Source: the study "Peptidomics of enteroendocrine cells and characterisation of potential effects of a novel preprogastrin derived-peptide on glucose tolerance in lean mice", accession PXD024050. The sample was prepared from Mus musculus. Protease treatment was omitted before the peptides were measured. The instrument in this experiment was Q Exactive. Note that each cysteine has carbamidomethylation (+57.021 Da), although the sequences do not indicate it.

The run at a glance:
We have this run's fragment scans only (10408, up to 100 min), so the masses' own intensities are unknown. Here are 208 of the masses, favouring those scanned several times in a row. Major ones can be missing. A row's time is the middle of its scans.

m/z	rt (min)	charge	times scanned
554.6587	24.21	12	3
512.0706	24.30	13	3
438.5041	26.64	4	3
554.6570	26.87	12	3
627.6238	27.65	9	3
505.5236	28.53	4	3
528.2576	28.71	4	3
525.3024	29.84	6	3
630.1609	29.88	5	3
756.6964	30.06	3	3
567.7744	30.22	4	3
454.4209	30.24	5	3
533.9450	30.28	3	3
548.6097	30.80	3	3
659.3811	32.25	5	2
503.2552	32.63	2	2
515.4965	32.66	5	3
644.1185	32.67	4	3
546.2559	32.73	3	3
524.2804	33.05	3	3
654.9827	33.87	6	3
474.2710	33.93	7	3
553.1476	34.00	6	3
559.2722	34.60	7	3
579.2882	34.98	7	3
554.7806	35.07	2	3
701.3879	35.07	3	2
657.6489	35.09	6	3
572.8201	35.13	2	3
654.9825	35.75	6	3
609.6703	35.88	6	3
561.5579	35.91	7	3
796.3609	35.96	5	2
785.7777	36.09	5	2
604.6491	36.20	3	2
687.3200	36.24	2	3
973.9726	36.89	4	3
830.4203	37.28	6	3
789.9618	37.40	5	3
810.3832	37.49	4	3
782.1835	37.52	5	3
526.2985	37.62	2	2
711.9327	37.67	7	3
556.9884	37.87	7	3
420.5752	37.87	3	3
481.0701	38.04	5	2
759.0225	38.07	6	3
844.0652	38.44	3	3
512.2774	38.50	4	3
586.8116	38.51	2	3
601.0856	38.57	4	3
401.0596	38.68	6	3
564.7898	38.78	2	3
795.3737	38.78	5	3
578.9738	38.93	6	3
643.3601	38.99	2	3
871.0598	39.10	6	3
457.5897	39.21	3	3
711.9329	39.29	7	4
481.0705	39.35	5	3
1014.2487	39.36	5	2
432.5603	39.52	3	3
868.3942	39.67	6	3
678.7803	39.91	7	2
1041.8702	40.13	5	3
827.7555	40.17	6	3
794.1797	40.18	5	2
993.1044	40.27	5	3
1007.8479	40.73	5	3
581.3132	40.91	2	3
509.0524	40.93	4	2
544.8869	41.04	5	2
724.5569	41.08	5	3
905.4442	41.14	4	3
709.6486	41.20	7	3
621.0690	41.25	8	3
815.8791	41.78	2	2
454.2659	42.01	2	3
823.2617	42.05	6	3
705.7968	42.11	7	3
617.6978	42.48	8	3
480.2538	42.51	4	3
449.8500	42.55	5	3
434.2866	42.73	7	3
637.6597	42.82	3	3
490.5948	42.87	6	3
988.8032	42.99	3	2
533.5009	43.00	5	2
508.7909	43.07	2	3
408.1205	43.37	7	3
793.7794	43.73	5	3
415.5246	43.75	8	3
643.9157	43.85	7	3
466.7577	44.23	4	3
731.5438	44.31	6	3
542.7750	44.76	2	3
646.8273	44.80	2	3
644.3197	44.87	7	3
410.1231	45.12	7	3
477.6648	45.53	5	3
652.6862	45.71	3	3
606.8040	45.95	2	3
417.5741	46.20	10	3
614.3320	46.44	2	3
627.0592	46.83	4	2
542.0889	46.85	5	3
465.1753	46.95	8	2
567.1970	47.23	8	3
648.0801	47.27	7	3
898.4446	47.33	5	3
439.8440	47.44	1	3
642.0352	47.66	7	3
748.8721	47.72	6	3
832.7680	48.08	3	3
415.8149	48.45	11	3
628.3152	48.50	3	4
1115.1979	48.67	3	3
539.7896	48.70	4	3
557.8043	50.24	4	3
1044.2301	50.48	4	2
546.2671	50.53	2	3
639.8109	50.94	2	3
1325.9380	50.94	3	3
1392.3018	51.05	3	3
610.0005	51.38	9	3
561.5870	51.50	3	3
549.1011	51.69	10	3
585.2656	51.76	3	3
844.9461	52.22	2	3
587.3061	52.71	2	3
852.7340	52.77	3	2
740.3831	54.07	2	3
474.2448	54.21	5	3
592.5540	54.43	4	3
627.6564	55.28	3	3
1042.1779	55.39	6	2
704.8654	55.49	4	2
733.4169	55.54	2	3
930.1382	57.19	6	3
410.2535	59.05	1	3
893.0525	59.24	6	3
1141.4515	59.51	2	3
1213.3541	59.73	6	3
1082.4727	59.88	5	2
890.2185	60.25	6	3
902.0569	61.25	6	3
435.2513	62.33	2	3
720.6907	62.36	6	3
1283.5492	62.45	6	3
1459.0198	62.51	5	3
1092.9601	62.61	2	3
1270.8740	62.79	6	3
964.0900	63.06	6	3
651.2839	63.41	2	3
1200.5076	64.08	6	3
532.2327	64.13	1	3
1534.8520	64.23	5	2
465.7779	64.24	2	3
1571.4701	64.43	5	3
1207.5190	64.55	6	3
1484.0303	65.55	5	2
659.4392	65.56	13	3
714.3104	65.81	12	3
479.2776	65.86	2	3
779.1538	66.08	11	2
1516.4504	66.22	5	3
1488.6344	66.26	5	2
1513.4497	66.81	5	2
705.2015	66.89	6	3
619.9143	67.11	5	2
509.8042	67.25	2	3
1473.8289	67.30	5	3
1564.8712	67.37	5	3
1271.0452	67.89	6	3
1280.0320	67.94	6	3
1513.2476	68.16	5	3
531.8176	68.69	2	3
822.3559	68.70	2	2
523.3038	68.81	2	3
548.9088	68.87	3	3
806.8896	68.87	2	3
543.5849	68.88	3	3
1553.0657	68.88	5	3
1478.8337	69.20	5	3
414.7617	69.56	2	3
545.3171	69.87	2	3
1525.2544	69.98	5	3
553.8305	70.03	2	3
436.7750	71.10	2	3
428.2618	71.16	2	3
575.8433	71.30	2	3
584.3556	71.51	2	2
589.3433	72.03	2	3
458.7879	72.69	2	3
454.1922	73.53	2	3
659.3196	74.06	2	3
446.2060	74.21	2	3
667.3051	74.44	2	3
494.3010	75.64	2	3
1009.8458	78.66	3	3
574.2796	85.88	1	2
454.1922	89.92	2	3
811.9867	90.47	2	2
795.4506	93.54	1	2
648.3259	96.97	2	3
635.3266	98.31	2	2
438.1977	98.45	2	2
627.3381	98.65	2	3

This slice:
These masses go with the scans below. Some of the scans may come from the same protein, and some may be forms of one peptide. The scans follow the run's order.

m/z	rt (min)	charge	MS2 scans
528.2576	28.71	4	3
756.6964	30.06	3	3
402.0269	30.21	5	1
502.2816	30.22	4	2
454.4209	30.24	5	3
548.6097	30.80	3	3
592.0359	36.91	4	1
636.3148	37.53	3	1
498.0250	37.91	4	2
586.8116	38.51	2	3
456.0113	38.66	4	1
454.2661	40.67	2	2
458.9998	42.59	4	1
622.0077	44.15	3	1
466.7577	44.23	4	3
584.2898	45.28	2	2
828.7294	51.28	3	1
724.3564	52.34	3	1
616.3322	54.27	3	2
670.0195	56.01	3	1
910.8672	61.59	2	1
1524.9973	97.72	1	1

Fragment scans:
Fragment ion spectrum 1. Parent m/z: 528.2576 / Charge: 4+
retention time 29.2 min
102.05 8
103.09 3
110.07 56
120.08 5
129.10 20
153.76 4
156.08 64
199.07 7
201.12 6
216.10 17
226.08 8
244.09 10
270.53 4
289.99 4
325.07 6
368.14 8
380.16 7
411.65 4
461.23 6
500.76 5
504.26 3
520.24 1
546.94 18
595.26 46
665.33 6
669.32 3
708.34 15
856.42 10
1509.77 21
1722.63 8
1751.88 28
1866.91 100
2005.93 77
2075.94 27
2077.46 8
Shortlist:
- NEDLEQRQFNKLGSASHH | 90%
Fragment matches:
y1+: 156.08
y3+: 380.16
y6+: 595.26
y7+: 708.34
y13+: 1509.77
y14+++: 546.94
y15+: 1751.88
y16+: 1866.91
b2+: 244.09
b2-H2O+: 226.08
a2+: 216.10
Imm-E: 102.05
Imm-H: 110.07
Imm-F: 120.08

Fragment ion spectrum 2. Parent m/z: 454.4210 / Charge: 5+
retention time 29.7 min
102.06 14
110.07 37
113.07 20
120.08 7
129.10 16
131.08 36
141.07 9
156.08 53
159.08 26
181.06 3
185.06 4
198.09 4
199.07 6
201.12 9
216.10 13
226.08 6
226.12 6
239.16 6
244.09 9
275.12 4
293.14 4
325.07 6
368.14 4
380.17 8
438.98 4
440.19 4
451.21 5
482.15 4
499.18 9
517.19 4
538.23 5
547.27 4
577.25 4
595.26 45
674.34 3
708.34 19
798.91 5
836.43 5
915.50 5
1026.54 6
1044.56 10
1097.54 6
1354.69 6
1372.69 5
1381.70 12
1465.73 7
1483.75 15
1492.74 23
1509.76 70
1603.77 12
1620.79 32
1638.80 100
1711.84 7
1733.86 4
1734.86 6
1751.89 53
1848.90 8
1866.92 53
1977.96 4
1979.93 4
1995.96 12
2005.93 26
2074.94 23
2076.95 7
Relative to scan 1, this peptide measures about 158.07 Da heavier. Shared peaks include scan 1's y1+, y3+, y6+, y7+, y13+, y15+ and y16+.
Shortlist:
- GTNEDLEQRQFNKLGSASHH | 99%
Fragment matches:
y1+: 156.08
y2+: 293.14
y3+: 380.17
y4+: 451.21
y5+: 538.23
y6+: 595.26
y7+: 708.34
y8+: 836.43
y10+: 1097.54
y12+: 1381.70
y13+: 1509.76
y14+: 1638.80
y15+: 1751.89
y16+: 1866.92
y17+: 1995.96
b2+: 159.08
b5+: 517.19
y2-H2O+: 275.12
y6-H2O+: 577.25
y13-NH3+: 1492.74
y14-H2O+: 1620.79
y15-H2O+: 1733.86
y15-NH3+: 1734.86
y16-H2O+: 1848.90
y17-H2O+: 1977.96
b2-H2O+: 141.07
b5-H2O+: 499.18
a2+: 131.08
int. TN-H2O: 198.09
int. TN: 216.10
int. NE-H2O: 226.08
int. NE: 244.09
Imm-E: 102.06
Imm-H: 110.07
Imm-F: 120.08

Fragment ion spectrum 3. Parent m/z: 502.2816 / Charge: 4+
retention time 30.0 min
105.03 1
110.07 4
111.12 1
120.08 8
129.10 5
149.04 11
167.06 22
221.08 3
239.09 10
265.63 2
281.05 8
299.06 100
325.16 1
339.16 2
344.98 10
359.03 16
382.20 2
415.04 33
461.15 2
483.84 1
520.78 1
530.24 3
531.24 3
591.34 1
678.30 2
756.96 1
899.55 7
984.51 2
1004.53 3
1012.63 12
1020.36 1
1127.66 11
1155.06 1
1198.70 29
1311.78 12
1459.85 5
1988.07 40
Shortlist:
- QGPQHFIADLSKKQRPR | 90%
Fragment matches:
y7+: 899.55
y8+: 1012.63
y9+: 1127.66
y10+: 1198.70
y11+: 1311.78
y10-NH3++: 591.34
b5-H2O+: 530.24
b5-H2O++: 265.63
b6-NH3+: 678.30
b6-H2O++: 339.16
Imm-H: 110.07
Imm-F: 120.08

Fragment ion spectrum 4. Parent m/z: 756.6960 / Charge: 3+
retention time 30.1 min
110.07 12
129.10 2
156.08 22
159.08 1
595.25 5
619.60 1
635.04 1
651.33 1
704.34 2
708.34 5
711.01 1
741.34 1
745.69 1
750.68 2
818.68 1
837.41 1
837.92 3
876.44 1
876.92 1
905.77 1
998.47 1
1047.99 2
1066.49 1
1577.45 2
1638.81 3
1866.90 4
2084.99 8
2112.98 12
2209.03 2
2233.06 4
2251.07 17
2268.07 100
The same neutral mass as scan 2, in a different charge state and at about the same time. Shared peaks include that scan's b2+, y1+, y6+, y7+, y14+ and y16+.
Shortlist:
- GTNEDLEQRQFNKLGSASHH | 90%
Fragment matches:
y1+: 156.08
y6+: 595.25
y7+: 708.34
y14+: 1638.81
y15++: 876.44
y16+: 1866.90
y17++: 998.47
b2+: 159.08
b14++: 837.41
b19+: 2112.98
b19-H2O++: 1047.99
a19+: 2084.99
p-H2O+++: 750.68
p+: 2268.07
Imm-H: 110.07

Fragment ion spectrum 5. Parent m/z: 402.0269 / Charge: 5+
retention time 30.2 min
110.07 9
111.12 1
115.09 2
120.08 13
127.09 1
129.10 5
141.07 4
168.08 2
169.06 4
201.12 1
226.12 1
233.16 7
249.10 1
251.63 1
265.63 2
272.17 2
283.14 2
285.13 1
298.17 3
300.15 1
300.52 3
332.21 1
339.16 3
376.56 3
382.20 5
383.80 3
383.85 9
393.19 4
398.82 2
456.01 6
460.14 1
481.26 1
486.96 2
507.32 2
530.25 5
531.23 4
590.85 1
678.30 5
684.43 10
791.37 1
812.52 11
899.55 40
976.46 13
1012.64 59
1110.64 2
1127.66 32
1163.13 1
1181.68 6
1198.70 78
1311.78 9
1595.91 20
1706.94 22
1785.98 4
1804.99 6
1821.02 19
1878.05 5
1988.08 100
The same neutral mass as scan 3, at another charge and at about the same time. Shared peaks include that scan's y7+, y8+, y9+, y10+ and y11+.
Shortlist:
- QGPQHFIADLSKKQRPR | 99%
Fragment matches:
y2+: 272.17
y5+: 684.43
y6+: 812.52
y7+: 899.55
y7+++: 300.52
y8+: 1012.64
y9+: 1127.66
y9+++: 376.56
y10+: 1198.70
y11+: 1311.78
y12+++: 486.96
y13+: 1595.91
y15+: 1821.02
y16+: 1878.05
b3+: 283.14
y9-NH3+: 1110.64
y10-H2O++: 590.85
y14-NH3+: 1706.94
b2-H2O+: 168.08
b2-NH3+: 169.06
b4-H2O+: 393.19
b5-H2O+: 530.25
b5-NH3+: 531.23
b5-H2O++: 265.63
b6-NH3+: 678.30
b6-H2O++: 339.16
b9-H2O+: 976.46
int. LS: 201.12
int. PQ: 226.12
int. HF: 285.13
int. IAD: 300.15
Imm-H: 110.07
Imm-F: 120.08

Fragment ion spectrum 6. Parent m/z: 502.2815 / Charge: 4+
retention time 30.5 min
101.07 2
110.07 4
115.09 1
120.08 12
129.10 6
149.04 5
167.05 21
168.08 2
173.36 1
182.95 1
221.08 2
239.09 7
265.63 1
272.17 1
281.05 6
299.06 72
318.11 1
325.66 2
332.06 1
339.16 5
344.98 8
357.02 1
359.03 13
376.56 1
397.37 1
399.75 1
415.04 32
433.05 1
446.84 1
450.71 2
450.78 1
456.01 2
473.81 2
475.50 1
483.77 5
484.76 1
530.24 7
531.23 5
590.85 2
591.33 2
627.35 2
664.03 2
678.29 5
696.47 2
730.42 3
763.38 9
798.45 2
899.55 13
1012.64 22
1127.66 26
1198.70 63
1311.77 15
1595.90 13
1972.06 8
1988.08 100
The same precursor as scan 3. Recurring here: that scan's y7+, y8+, y9+, y10+ and y11+.
Shortlist:
- QGPQHFIADLSKKQRPR | 90%
Fragment matches:
y2+: 272.17
y7+: 899.55
y8+: 1012.64
y9+: 1127.66
y9+++: 376.56
y10+: 1198.70
y11+: 1311.77
y13+: 1595.90
y13++: 798.45
y15++++: 456.01
y10-H2O++: 590.85
y10-NH3++: 591.33
b2-H2O+: 168.08
b5-H2O+: 530.24
b5-NH3+: 531.23
b5-H2O++: 265.63
b6-NH3+: 678.29
b6-H2O++: 339.16
a1+: 101.07
Imm-H: 110.07
Imm-F: 120.08

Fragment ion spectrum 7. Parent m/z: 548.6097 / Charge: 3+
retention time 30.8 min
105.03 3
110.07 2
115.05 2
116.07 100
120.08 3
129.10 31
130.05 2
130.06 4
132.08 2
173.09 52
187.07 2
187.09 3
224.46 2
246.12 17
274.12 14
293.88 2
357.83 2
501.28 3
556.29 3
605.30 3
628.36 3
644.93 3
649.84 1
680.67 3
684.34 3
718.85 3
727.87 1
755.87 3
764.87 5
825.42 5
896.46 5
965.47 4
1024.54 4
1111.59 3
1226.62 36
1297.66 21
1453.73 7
Shortlist:
- SWKPRSQLQDASSGP | 90%
Fragment matches:
y1+: 116.07
y2+: 173.09
b2+: 274.12
b9+: 1111.59
b9++: 556.29
b10+: 1226.62
b11+: 1297.66
b14++: 764.87
b10-NH3++: 605.30
b12-NH3++: 684.34
b13-H2O+: 1453.73
b14-H2O++: 755.87
a2+: 246.12
int. DA: 187.07

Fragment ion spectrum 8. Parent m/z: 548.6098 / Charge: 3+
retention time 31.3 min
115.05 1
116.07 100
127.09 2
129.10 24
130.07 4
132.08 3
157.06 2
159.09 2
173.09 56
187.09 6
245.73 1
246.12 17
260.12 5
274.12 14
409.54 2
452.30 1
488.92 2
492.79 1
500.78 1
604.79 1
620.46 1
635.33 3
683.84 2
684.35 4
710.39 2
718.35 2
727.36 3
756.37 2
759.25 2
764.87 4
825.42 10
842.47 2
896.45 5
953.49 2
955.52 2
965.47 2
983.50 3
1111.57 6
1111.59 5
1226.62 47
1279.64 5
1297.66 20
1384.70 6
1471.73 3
The same precursor as scan 7. Recurring here: scan 7's b2+, b9+, b10+, b11+, b14++, y1+ and y2+.
Shortlist:
- SWKPRSQLQDASSGP | 99%
Fragment matches:
y1+: 116.07
y2+: 173.09
y3+: 260.12
b2+: 274.12
b9+: 1111.59
b10+: 1226.62
b11+: 1297.66
b12+: 1384.70
b13+: 1471.73
b14++: 764.87
b12-H2O++: 683.84
b13-H2O++: 727.36
b14-NH3++: 756.37
a2+: 246.12
int. PRSQLQ: 710.39
Imm-W: 159.09

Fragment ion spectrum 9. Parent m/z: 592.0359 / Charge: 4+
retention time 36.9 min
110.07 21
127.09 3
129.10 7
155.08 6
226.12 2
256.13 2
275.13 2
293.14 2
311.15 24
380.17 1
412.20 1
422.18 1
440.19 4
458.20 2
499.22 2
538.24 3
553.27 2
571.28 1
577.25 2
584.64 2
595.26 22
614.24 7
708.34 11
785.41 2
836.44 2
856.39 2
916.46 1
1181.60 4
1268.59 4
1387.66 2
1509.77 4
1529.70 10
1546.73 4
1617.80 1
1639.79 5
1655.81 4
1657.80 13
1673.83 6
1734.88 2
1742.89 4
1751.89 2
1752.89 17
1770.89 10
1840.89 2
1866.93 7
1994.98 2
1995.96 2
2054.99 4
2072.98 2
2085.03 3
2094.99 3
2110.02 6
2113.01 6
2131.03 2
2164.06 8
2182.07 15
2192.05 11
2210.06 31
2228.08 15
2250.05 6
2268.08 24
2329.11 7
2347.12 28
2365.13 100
Against scan 2, the neutral mass is about 97.05 Da heavier. Shared peaks include scan 2's y5+, y6+, y7+, y8+, y13+, y15+, y16+ and y17+. Shifted by that mass: that scan's b5+ to 614.24 (b6+ here).
Shortlist:
- PGTNEDLEQRQFNKLGSASHH | 99%
Fragment matches:
y2+: 293.14
y3+: 380.17
y5+: 538.24
y6+: 595.26
y7+: 708.34
y8+: 836.44
y13+: 1509.77
y15+: 1751.89
y15+++: 584.64
y16+: 1866.93
y17+: 1995.96
y18+: 2110.02
y20+: 2268.08
b2+: 155.08
b3+: 256.13
b5+: 499.22
b6+: 614.24
b11+: 1268.59
b13+: 1529.70
b14+: 1657.80
b14+++: 553.27
b15+: 1770.89
b20+: 2210.06
y2-H2O+: 275.13
y6-H2O+: 577.25
y15-NH3+: 1734.88
y20-H2O+: 2250.05
b14-H2O+: 1639.79
b19-H2O+: 2054.99
b20-H2O+: 2192.05
a2+: 127.09
a15+: 1742.89
a20+: 2182.07
p+: 2365.13
Imm-H: 110.07

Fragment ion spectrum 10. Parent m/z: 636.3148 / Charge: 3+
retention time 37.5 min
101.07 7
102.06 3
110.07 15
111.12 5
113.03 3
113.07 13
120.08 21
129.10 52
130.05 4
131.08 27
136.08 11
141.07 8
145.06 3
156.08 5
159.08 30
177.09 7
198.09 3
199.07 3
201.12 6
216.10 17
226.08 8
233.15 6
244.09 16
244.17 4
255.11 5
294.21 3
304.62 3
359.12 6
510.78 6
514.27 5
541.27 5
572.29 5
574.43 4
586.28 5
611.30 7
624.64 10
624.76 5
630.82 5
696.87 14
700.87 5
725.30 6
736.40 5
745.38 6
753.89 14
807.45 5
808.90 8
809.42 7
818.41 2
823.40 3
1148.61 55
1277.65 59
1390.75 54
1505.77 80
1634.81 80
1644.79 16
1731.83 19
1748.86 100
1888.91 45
Relative to scan 4, this peptide measures about 361.14 Da lighter. The peaks in common include that scan's b2+. Shifted by that mass: scan 4's y14+ to 1277.65 (y11+ here), y16+ to 1505.77 (y13+ here).
Shortlist:
- GTNEDLEQRQFNKLGSA | 99%
Fragment matches:
y2+: 177.09
y7+: 736.40
y9++: 510.78
y10+: 1148.61
y11+: 1277.65
y12+: 1390.75
y13+: 1505.77
y14+: 1634.81
y15+: 1748.86
b2+: 159.08
b10++: 586.28
y3-H2O+: 216.10
y11-NH3++: 630.82
y14-H2O++: 808.90
y15-NH3+: 1731.83
b2-H2O+: 141.07
b3-H2O+: 255.11
a2+: 131.08
int. GS: 145.06
int. NE-H2O: 226.08
int. NE: 244.09
int. NED: 359.12
Imm-Q: 101.07
Imm-E: 102.06
Imm-F: 120.08

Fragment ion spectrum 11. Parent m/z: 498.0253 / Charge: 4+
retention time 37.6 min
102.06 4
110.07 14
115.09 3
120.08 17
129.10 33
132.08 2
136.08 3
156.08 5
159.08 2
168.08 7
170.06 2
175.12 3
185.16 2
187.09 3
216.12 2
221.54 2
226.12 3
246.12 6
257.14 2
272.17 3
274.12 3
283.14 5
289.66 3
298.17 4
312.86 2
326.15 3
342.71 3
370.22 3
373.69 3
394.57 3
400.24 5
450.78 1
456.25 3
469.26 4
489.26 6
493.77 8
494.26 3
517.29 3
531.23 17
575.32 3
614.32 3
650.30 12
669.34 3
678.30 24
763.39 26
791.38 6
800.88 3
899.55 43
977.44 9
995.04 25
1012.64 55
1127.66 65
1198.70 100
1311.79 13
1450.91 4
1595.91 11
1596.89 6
Compared with scan 6, the neutral mass is about 17.02 Da lighter. Shared peaks include that scan's y2+, y7+, y8+, y9+, y10+, y11+ and y13+.
Shortlist:
- (-17.03)-QGPQHFIADLSKKQRPR | 99%
Fragment matches:
y1+: 175.12
y2+: 272.17
y5++: 342.71
y7+: 899.55
y8+: 1012.64
y9+: 1127.66
y10+: 1198.70
y10+++: 400.24
y11+: 1311.79
y13+: 1595.91
b5+: 531.23
b6+: 678.30
b7+: 791.38
b9+: 977.44
a6+: 650.30
a7+: 763.39
p-NH3++++: 493.77
p++: 995.04
int. PQ: 226.12
int. GPQ: 283.14
Imm-H: 110.07
Imm-F: 120.08

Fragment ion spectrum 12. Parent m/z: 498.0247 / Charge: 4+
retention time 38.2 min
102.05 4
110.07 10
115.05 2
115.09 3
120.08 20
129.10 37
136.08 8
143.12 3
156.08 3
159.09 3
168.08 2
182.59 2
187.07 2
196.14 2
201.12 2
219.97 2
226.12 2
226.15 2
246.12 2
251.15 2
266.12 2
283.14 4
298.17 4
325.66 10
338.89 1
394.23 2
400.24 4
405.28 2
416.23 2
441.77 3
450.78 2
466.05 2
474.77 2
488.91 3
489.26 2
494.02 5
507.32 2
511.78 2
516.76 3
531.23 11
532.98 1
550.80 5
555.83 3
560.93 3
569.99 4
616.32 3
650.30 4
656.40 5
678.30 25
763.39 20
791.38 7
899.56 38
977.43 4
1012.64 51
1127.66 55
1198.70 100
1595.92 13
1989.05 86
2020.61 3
Same precursor as scan 11. Shared peaks include that scan's b6+, b7+, y7+, y8+, y9+, y10+, y10+++ and y13+.
Shortlist:
- (-17.03)-QGPQHFIADLSKKQRPR | 99%
Fragment matches:
y7+: 899.56
y8+: 1012.64
y9+: 1127.66
y10+: 1198.70
y10+++: 400.24
y11++: 656.40
y13+: 1595.92
b3+: 266.12
b5+: 531.23
b6+: 678.30
b7+: 791.38
y7-NH3++: 441.77
y9-NH3++: 555.83
a6+: 650.30
a7+: 763.39
int. AD: 187.07
int. LS: 201.12
int. PQ: 226.12
int. GPQ: 283.14
Imm-H: 110.07
Imm-F: 120.08

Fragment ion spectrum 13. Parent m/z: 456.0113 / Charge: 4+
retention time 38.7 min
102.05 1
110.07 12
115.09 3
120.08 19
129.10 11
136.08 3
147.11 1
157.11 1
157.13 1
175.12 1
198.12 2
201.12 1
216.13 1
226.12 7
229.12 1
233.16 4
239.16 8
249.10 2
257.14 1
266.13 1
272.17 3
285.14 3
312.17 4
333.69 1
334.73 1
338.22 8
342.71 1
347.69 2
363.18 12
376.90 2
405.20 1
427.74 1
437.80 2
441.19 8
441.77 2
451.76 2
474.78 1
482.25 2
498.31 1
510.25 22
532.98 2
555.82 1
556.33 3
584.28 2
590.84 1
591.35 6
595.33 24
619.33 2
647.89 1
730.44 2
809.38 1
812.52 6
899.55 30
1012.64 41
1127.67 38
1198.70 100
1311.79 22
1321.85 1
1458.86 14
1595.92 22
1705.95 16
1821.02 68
Compared with scan 6, this peptide measures about 185.08 Da lighter. Recurring here: scan 6's y2+, y7+, y8+, y9+, y10+, y11+ and y13+.
Shortlist:
- PQHFIADLSKKQRPR | 99%
Fragment matches:
y1+: 175.12
y2+: 272.17
y4+: 556.33
y5++: 342.71
y6+: 812.52
y7+: 899.55
y8+: 1012.64
y8+++: 338.22
y9+: 1127.67
y10+: 1198.70
y11+: 1311.79
y12+: 1458.86
y13+: 1595.92
b2+: 226.12
b3+: 363.18
b4+: 510.25
b5++: 312.17
b6++: 347.69
b7+: 809.38
b7++: 405.20
y1-H2O+: 157.11
y7-NH3++: 441.77
y8-NH3++: 498.31
y9-NH3++: 555.82
y10-H2O++: 590.84
y10-NH3++: 591.35
y11-NH3++: 647.89
y14-H2O+: 1705.95
a2+: 198.12
a4+: 482.25
p-NH3++++: 451.76
p+: 1821.02
int. LS: 201.12
int. SK: 216.13
int. DL: 229.12
int. HF-CO: 257.14
int. QH: 266.13
int. HF: 285.14
Imm-H: 110.07
Imm-F: 120.08

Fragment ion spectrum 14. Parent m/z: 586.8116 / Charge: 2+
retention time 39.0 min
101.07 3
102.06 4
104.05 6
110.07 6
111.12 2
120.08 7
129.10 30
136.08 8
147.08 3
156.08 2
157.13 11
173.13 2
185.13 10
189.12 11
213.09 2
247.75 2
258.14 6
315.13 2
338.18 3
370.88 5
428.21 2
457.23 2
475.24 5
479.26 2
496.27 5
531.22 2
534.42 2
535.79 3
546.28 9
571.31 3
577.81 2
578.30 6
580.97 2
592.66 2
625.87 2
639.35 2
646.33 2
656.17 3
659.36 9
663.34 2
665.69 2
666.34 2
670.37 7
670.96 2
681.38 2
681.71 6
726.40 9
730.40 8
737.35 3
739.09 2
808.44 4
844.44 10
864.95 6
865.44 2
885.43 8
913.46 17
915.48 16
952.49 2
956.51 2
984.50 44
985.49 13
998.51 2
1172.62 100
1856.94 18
Shortlist:
- TGVANALAHRY | 99%
Fragment matches:
y2+: 338.18
y3+: 475.24
y4+: 546.28
y5+: 659.36
y6+: 730.40
y7+: 844.44
y8+: 915.48
b3+: 258.14
b10++: 496.27
p-H2O++: 577.81
p+: 1172.62
Imm-H: 110.07
Imm-Y: 136.08

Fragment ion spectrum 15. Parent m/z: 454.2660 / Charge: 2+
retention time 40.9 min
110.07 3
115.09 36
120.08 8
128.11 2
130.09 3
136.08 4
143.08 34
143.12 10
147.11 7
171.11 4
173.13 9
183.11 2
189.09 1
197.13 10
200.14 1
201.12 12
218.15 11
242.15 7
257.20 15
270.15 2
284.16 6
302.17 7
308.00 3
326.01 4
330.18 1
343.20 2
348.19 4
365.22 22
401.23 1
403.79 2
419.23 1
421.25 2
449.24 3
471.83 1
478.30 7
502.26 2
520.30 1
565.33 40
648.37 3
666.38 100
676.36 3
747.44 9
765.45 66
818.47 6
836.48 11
Shortlist:
- AAVTSLFAK | 99%
Fragment matches:
y1+: 147.11
y2+: 218.15
y3+: 365.22
y4+: 478.30
y5+: 565.33
y6+: 666.38
y7+: 765.45
y8+: 836.48
b2+: 143.08
b3+: 242.15
b4+: 343.20
y1-NH3+: 130.09
y2-H2O+: 200.14
y2-NH3+: 201.12
y3-NH3+: 348.19
y6-H2O+: 648.37
y7-H2O+: 747.44
y8-H2O+: 818.47
a2+: 115.09
int. AV-CO: 143.12
int. AV: 171.11
int. TS: 189.09
int. TSL-H2O: 284.16
int. TSL: 302.17
int. SLFA: 419.23
int. TSLF: 449.24
Imm-F: 120.08

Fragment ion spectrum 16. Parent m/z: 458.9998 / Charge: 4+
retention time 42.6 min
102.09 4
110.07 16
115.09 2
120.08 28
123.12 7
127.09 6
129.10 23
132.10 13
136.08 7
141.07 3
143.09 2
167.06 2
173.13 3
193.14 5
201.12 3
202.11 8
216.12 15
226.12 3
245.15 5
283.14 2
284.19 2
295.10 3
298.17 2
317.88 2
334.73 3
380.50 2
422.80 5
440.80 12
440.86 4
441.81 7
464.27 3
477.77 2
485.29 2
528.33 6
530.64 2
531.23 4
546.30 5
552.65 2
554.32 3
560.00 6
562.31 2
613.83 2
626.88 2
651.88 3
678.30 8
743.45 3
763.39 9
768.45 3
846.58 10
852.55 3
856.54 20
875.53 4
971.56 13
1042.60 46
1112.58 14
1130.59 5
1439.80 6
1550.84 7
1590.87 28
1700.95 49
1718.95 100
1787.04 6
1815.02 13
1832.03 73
Relative to scan 12, this peptide measures about 156.10 Da lighter. The peaks in common include scan 12's b5+ and b6+. Moved by the same mass: that scan's y7+ to 743.45 (y6+ here), y8+ to 856.54 (y7+ here), y9+ to 971.56 (y8+ here), y10+ to 1042.60 (y9+ here), y13+ to 1439.80 (y12+ here).
Shortlist:
- (-17.03)-QGPQHFIADLSKKQRP | 99%
Fragment matches:
y4+: 528.33
y6+: 743.45
y7+: 856.54
y8+: 971.56
y9+: 1042.60
y11++: 651.88
y12+: 1439.80
b5+: 531.23
b6+: 678.30
y8-NH3++: 477.77
y13-NH3+: 1550.84
a2+: 141.07
int. GPQ: 283.14
Imm-H: 110.07
Imm-F: 120.08

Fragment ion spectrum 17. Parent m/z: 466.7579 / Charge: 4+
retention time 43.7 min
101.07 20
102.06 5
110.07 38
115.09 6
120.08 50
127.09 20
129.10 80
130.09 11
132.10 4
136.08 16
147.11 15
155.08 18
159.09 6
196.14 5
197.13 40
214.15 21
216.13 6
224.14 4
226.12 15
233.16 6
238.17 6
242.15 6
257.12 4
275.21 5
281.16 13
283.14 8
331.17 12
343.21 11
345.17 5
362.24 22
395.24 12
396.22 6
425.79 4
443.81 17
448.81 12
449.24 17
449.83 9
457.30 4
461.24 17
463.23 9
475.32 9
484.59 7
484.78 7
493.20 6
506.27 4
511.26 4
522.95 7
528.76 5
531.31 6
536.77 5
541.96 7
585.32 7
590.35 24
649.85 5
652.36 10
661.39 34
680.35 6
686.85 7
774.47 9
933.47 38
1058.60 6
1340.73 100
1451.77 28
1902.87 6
Shortlist:
- QLGPQGPQHFIADLSKK | 99%
Fragment matches:
y1+: 147.11
y2+: 275.21
y3+: 362.24
y4+: 475.32
y4++: 238.17
y5+: 590.35
y6+: 661.39
y7+: 774.47
y9+: 1058.60
y12+: 1340.73
b2+: 242.15
b4+: 396.22
y1-H2O+: 129.10
y1-NH3+: 130.09
y10-NH3++: 585.32
y13-NH3+: 1451.77
b2-H2O+: 224.14
b3-H2O+: 281.16
b5-H2O+: 506.27
b9-H2O++: 463.23
b10-H2O++: 536.77
a1+: 101.07
a2+: 214.15
int. GP-CO: 127.09
int. GP: 155.08
int. SK: 216.13
int. PQ: 226.12
int. GPQ: 283.14
Imm-H: 110.07
Imm-F: 120.08

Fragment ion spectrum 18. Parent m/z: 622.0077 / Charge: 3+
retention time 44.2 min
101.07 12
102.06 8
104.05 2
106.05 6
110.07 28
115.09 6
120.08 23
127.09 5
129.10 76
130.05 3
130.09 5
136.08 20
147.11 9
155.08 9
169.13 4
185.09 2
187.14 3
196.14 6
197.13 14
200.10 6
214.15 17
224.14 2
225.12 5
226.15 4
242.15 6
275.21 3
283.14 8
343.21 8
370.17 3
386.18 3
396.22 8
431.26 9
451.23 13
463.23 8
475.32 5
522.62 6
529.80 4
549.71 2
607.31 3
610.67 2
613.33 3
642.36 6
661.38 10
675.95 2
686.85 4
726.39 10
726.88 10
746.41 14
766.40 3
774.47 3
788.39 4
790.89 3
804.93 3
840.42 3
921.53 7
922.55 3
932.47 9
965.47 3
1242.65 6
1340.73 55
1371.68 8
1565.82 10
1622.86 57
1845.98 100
The same neutral mass as scan 17, at another charge and at about the same time. The peaks in common include scan 17's b2+, b4+, y1+, y2+, y4+, y6+, y7+ and y12+.
Shortlist:
- QLGPQGPQHFIADLSKK | 99%
Fragment matches:
y1+: 147.11
y2+: 275.21
y4+: 475.32
y6+: 661.38
y7+: 774.47
y8+: 921.53
y9++: 529.80
y11++: 642.36
y12+: 1340.73
y14+: 1565.82
y14+++: 522.62
y15+: 1622.86
b2+: 242.15
b4+: 396.22
y1-H2O+: 129.10
y1-NH3+: 130.09
y13-NH3++: 726.39
b2-H2O+: 224.14
b2-NH3+: 225.12
b9-H2O++: 463.23
b13-H2O+: 1371.68
a1+: 101.07
a2+: 214.15
int. GP-CO: 127.09
int. GP: 155.08
int. GPQ: 283.14
Imm-H: 110.07
Imm-F: 120.08

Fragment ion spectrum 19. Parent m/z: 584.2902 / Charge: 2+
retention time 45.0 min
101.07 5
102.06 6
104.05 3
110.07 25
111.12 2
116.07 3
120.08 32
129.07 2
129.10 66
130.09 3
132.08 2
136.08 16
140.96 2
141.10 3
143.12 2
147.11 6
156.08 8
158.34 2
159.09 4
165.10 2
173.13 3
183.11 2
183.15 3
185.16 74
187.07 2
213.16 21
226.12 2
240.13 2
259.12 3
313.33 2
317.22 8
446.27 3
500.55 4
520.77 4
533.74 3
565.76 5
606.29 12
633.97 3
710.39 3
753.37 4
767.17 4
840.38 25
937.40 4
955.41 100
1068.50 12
Shortlist:
- VLDSFCEGLK | 99%
Fragment matches:
y1+: 147.11
y3+: 317.22
y4+: 446.27
y5+: 606.29
y6+: 753.37
y7+: 840.38
y8+: 955.41
y9+: 1068.50
b2+: 213.16
y1-H2O+: 129.10
y1-NH3+: 130.09
y8-H2O+: 937.40
a2+: 185.16
int. EG: 187.07
Imm-E: 102.06
Imm-F: 120.08

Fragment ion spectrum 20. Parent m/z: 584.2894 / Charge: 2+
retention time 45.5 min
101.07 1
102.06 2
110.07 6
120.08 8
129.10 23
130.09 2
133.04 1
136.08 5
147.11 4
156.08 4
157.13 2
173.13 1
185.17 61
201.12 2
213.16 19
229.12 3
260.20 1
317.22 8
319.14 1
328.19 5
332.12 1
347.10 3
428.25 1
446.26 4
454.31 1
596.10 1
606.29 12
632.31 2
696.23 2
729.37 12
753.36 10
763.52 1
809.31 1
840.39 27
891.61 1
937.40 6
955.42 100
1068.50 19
The same precursor as scan 19. The peaks in common include that scan's y1+, y3+, y4+, y5+, y6+, y7+, y8+ and y9+.
Shortlist:
- VLDSFCEGLK | 99%
Fragment matches:
y1+: 147.11
y2+: 260.20
y3+: 317.22
y4+: 446.26
y5+: 606.29
y6+: 753.36
y7+: 840.39
y8+: 955.42
y9+: 1068.50
b2+: 213.16
b3+: 328.19
y1-H2O+: 129.10
y1-NH3+: 130.09
y4-H2O+: 428.25
y8-H2O+: 937.40
a2+: 185.17
int. LD-CO: 201.12
int. LD: 229.12
int. CEG: 347.10
Imm-E: 102.06
Imm-F: 120.08
Imm-C(cam): 133.04

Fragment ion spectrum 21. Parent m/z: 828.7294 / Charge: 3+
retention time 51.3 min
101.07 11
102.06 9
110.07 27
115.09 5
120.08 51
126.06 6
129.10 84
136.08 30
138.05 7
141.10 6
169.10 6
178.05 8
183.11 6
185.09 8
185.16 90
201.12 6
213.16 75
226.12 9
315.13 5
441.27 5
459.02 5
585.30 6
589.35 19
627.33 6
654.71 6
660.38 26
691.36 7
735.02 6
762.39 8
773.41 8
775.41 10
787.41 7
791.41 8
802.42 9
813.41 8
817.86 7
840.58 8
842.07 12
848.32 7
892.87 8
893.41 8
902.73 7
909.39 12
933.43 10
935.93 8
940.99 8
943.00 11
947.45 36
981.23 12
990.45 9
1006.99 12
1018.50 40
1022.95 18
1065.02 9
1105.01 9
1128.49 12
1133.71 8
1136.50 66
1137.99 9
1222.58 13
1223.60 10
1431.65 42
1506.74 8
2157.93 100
Shortlist:
- LVIDNGSGM(+15.99)CKAGFAGDDAPRAVF | 90%
Fragment matches:
y5+: 589.35
y6+: 660.38
y7+: 775.41
y9+: 947.45
y10+: 1018.50
y12+: 1222.58
y17++: 893.41
y22++: 1136.50
b2+: 213.16
b4+: 441.27
a2+: 185.16
Imm-F: 120.08

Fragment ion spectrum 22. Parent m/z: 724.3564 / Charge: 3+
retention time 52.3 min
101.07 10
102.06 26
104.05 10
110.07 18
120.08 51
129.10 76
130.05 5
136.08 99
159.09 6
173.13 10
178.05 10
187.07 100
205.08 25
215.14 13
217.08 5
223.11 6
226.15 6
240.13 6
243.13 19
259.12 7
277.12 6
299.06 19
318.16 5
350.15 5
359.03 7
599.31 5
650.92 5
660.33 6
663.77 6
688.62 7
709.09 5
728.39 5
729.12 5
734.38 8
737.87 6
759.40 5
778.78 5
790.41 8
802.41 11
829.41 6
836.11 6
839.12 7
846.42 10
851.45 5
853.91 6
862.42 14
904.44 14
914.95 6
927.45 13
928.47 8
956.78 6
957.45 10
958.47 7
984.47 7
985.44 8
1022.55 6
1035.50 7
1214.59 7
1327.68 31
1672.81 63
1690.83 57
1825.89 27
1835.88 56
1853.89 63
Shortlist:
- KQVQDQTEKELFESYIEG | 99%
Fragment matches:
y2+: 205.08
y3+: 318.16
b5+: 599.31
b8+: 957.45
b10+: 1214.59
b11+: 1327.68
b12++: 737.87
b13++: 802.41
b14+: 1690.83
b15+: 1853.89
b15++: 927.45
y2-H2O+: 187.07
b2-NH3+: 240.13
b2-H2O++: 120.08
b14-H2O+: 1672.81
b15-H2O+: 1835.88
a15+: 1825.89
int. EL-CO: 215.14
int. ES: 217.08
int. EL: 243.13
int. FE: 277.12
Imm-Q: 101.07
Imm-E: 102.06
Imm-Y: 136.08

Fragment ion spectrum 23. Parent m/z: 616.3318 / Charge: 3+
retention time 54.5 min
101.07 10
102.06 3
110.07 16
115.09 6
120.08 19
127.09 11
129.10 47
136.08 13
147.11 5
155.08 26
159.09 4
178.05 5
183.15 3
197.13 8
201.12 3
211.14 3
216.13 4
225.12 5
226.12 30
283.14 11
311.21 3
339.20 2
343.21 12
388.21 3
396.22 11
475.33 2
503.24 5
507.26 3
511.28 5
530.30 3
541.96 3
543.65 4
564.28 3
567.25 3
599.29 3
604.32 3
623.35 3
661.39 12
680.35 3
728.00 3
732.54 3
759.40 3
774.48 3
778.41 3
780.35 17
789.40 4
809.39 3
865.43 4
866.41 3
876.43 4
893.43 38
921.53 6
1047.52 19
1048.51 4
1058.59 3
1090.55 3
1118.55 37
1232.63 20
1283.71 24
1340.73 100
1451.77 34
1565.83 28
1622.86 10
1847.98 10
Against scan 18, this peptide measures about 17.03 Da lighter. Recurring here: that scan's y1+, y4+, y6+, y7+, y8+, y12+, y14+ and y15+. Shifted by that mass: that scan's b2+ to 225.12.
Shortlist:
- (-17.03)-QLGPQGPQHFIADLSKK | 99%
Fragment matches:
y1+: 147.11
y4+: 475.33
y6+: 661.39
y7+: 774.48
y8+: 921.53
y9+: 1058.59
y11+: 1283.71
y12+: 1340.73
y14+: 1565.83
y15+: 1622.86
b2+: 225.12
b5+: 507.26
b6+: 564.28
y1-H2O+: 129.10
y13-NH3+: 1451.77
a2+: 197.13
int. GP-CO: 127.09
int. GP: 155.08
int. LS: 201.12
int. SK: 216.13
int. PQ: 226.12
int. GPQ: 283.14
int. LGPQ: 396.22
Imm-Q: 101.07
Imm-H: 110.07
Imm-F: 120.08

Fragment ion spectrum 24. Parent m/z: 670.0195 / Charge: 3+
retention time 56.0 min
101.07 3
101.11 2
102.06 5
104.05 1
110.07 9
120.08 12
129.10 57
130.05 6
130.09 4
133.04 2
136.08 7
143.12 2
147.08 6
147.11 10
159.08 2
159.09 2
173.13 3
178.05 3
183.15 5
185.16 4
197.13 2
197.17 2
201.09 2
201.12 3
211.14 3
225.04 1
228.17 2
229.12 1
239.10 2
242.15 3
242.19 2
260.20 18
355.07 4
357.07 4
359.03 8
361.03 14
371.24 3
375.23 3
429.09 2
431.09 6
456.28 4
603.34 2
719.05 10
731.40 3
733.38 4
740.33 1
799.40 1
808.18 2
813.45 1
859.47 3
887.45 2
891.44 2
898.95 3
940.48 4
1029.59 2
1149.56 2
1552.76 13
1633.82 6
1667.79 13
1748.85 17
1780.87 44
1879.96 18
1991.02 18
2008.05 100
Shortlist:
- KVLDSFCEGLKQLDDLK | 99%
Fragment matches:
y1+: 147.11
y2+: 260.20
y3+: 375.23
y5+: 603.34
y6+: 731.40
y7+: 859.47
y9+: 1029.59
y12++: 733.38
y13+: 1552.76
y14+: 1667.79
y15+: 1780.87
y16+: 1879.96
y16++: 940.48
b2+: 228.17
b4+: 456.28
b10+: 1149.56
b14+: 1633.82
b15+: 1748.85
y1-H2O+: 129.10
y1-NH3+: 130.09
y2-H2O+: 242.19
b2-NH3+: 211.14
a1+: 101.11
p+: 2008.05
Imm-Q: 101.07
Imm-E: 102.06
Imm-F: 120.08
Imm-C(cam): 133.04

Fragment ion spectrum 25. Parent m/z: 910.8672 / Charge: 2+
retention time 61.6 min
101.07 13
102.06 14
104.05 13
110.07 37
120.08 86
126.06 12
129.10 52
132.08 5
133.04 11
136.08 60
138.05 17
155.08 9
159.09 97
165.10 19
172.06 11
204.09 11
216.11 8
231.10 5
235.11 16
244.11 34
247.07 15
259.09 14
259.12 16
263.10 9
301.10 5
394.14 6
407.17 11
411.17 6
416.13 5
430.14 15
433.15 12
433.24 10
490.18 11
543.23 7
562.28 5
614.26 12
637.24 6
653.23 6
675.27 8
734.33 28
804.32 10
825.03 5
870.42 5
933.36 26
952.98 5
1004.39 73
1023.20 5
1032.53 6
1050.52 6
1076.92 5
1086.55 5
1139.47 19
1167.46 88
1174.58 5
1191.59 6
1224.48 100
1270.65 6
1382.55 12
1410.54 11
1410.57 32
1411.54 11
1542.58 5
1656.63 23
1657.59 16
Shortlist:
- RMEEEEEAYGWMDF-(-0.98) | 99%
Fragment matches:
y1+: 165.10
y3+: 411.17
b5+: 675.27
b6+: 804.32
b7+: 933.36
b8+: 1004.39
b9+: 1167.46
b10+: 1224.48
b11+: 1410.57
b13+: 1656.63
a9+: 1139.47
int. GW-CO: 216.11
int. EE-CO: 231.10
int. AY: 235.11
int. GW: 244.11
int. MD: 247.07
int. EE: 259.09
int. YGW: 407.17
int. WMD: 433.15
int. GWMD: 490.18
Imm-E: 102.06
Imm-M: 104.05
Imm-F: 120.08
Imm-Y: 136.08
Imm-W: 159.09

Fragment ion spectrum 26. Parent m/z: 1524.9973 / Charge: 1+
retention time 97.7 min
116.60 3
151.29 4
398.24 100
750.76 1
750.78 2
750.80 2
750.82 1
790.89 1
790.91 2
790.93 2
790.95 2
Shortlist: no reliable match

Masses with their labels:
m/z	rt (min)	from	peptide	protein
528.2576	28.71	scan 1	NEDLEQRQFNKLGSASHH	Gast
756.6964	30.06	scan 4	GTNEDLEQRQFNKLGSASHH	Gast
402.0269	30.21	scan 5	QGPQHFIADLSKKQRPR	Gast
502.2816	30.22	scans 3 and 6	QGPQHFIADLSKKQRPR	Gast
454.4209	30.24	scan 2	GTNEDLEQRQFNKLGSASHH	Gast
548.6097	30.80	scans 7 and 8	SWKPRSQLQDASSGP	Gast
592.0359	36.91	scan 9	PGTNEDLEQRQFNKLGSASHH	Gast
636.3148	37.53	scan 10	GTNEDLEQRQFNKLGSA	Gast
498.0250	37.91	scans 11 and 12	(-17.03)-QGPQHFIADLSKKQRPR	Gast
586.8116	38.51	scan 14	TGVANALAHRY	Hemoglobin fetal subunit beta (P02081) of Bos taurus (or a close relative), a contaminant
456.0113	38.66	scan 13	PQHFIADLSKKQRPR	Gast
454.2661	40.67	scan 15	AAVTSLFAK	Hemoglobin fetal subunit beta (P02081) of Bos taurus (or a close relative), a contaminant
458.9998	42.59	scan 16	(-17.03)-QGPQHFIADLSKKQRP	Gast
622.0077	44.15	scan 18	QLGPQGPQHFIADLSKK	Gast
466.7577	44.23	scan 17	QLGPQGPQHFIADLSKK	Gast
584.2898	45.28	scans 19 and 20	VLDSFCEGLK	Hemoglobin fetal subunit beta (P02081) of Bos taurus (or a close relative), a contaminant
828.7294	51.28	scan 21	LVIDNGSGM(+15.99)CKAGFAGDDAPRAVF	Actg1
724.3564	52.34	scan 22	KQVQDQTEKELFESYIEG	F2 of Bos taurus, a contaminant
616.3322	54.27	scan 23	(-17.03)-QLGPQGPQHFIADLSKK	Gast
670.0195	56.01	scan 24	KVLDSFCEGLKQLDDLK	Hemoglobin fetal subunit beta (P02081) of Bos taurus (or a close relative), a contaminant
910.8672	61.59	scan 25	RMEEEEEAYGWMDF-(-0.98)	Gast
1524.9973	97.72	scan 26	not assigned	-

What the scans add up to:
- Scans 1, 2, 3, 4, 5, 6, 7, 8, 9, 10, 11, 12, 13, 16, 17, 18, 23 and 25: 10 peptides of Gastrin (Gast, P48757). These scans cover residues 22-56 and 59-92 of its 101 residues.
- Scans 14, 15, 19, 20 and 24: 4 peptides of Hemoglobin fetal subunit beta (P02081, Bos taurus), a common contaminant. These scans cover residues 8-16, 65-81 and 134-144 of its 145 residues.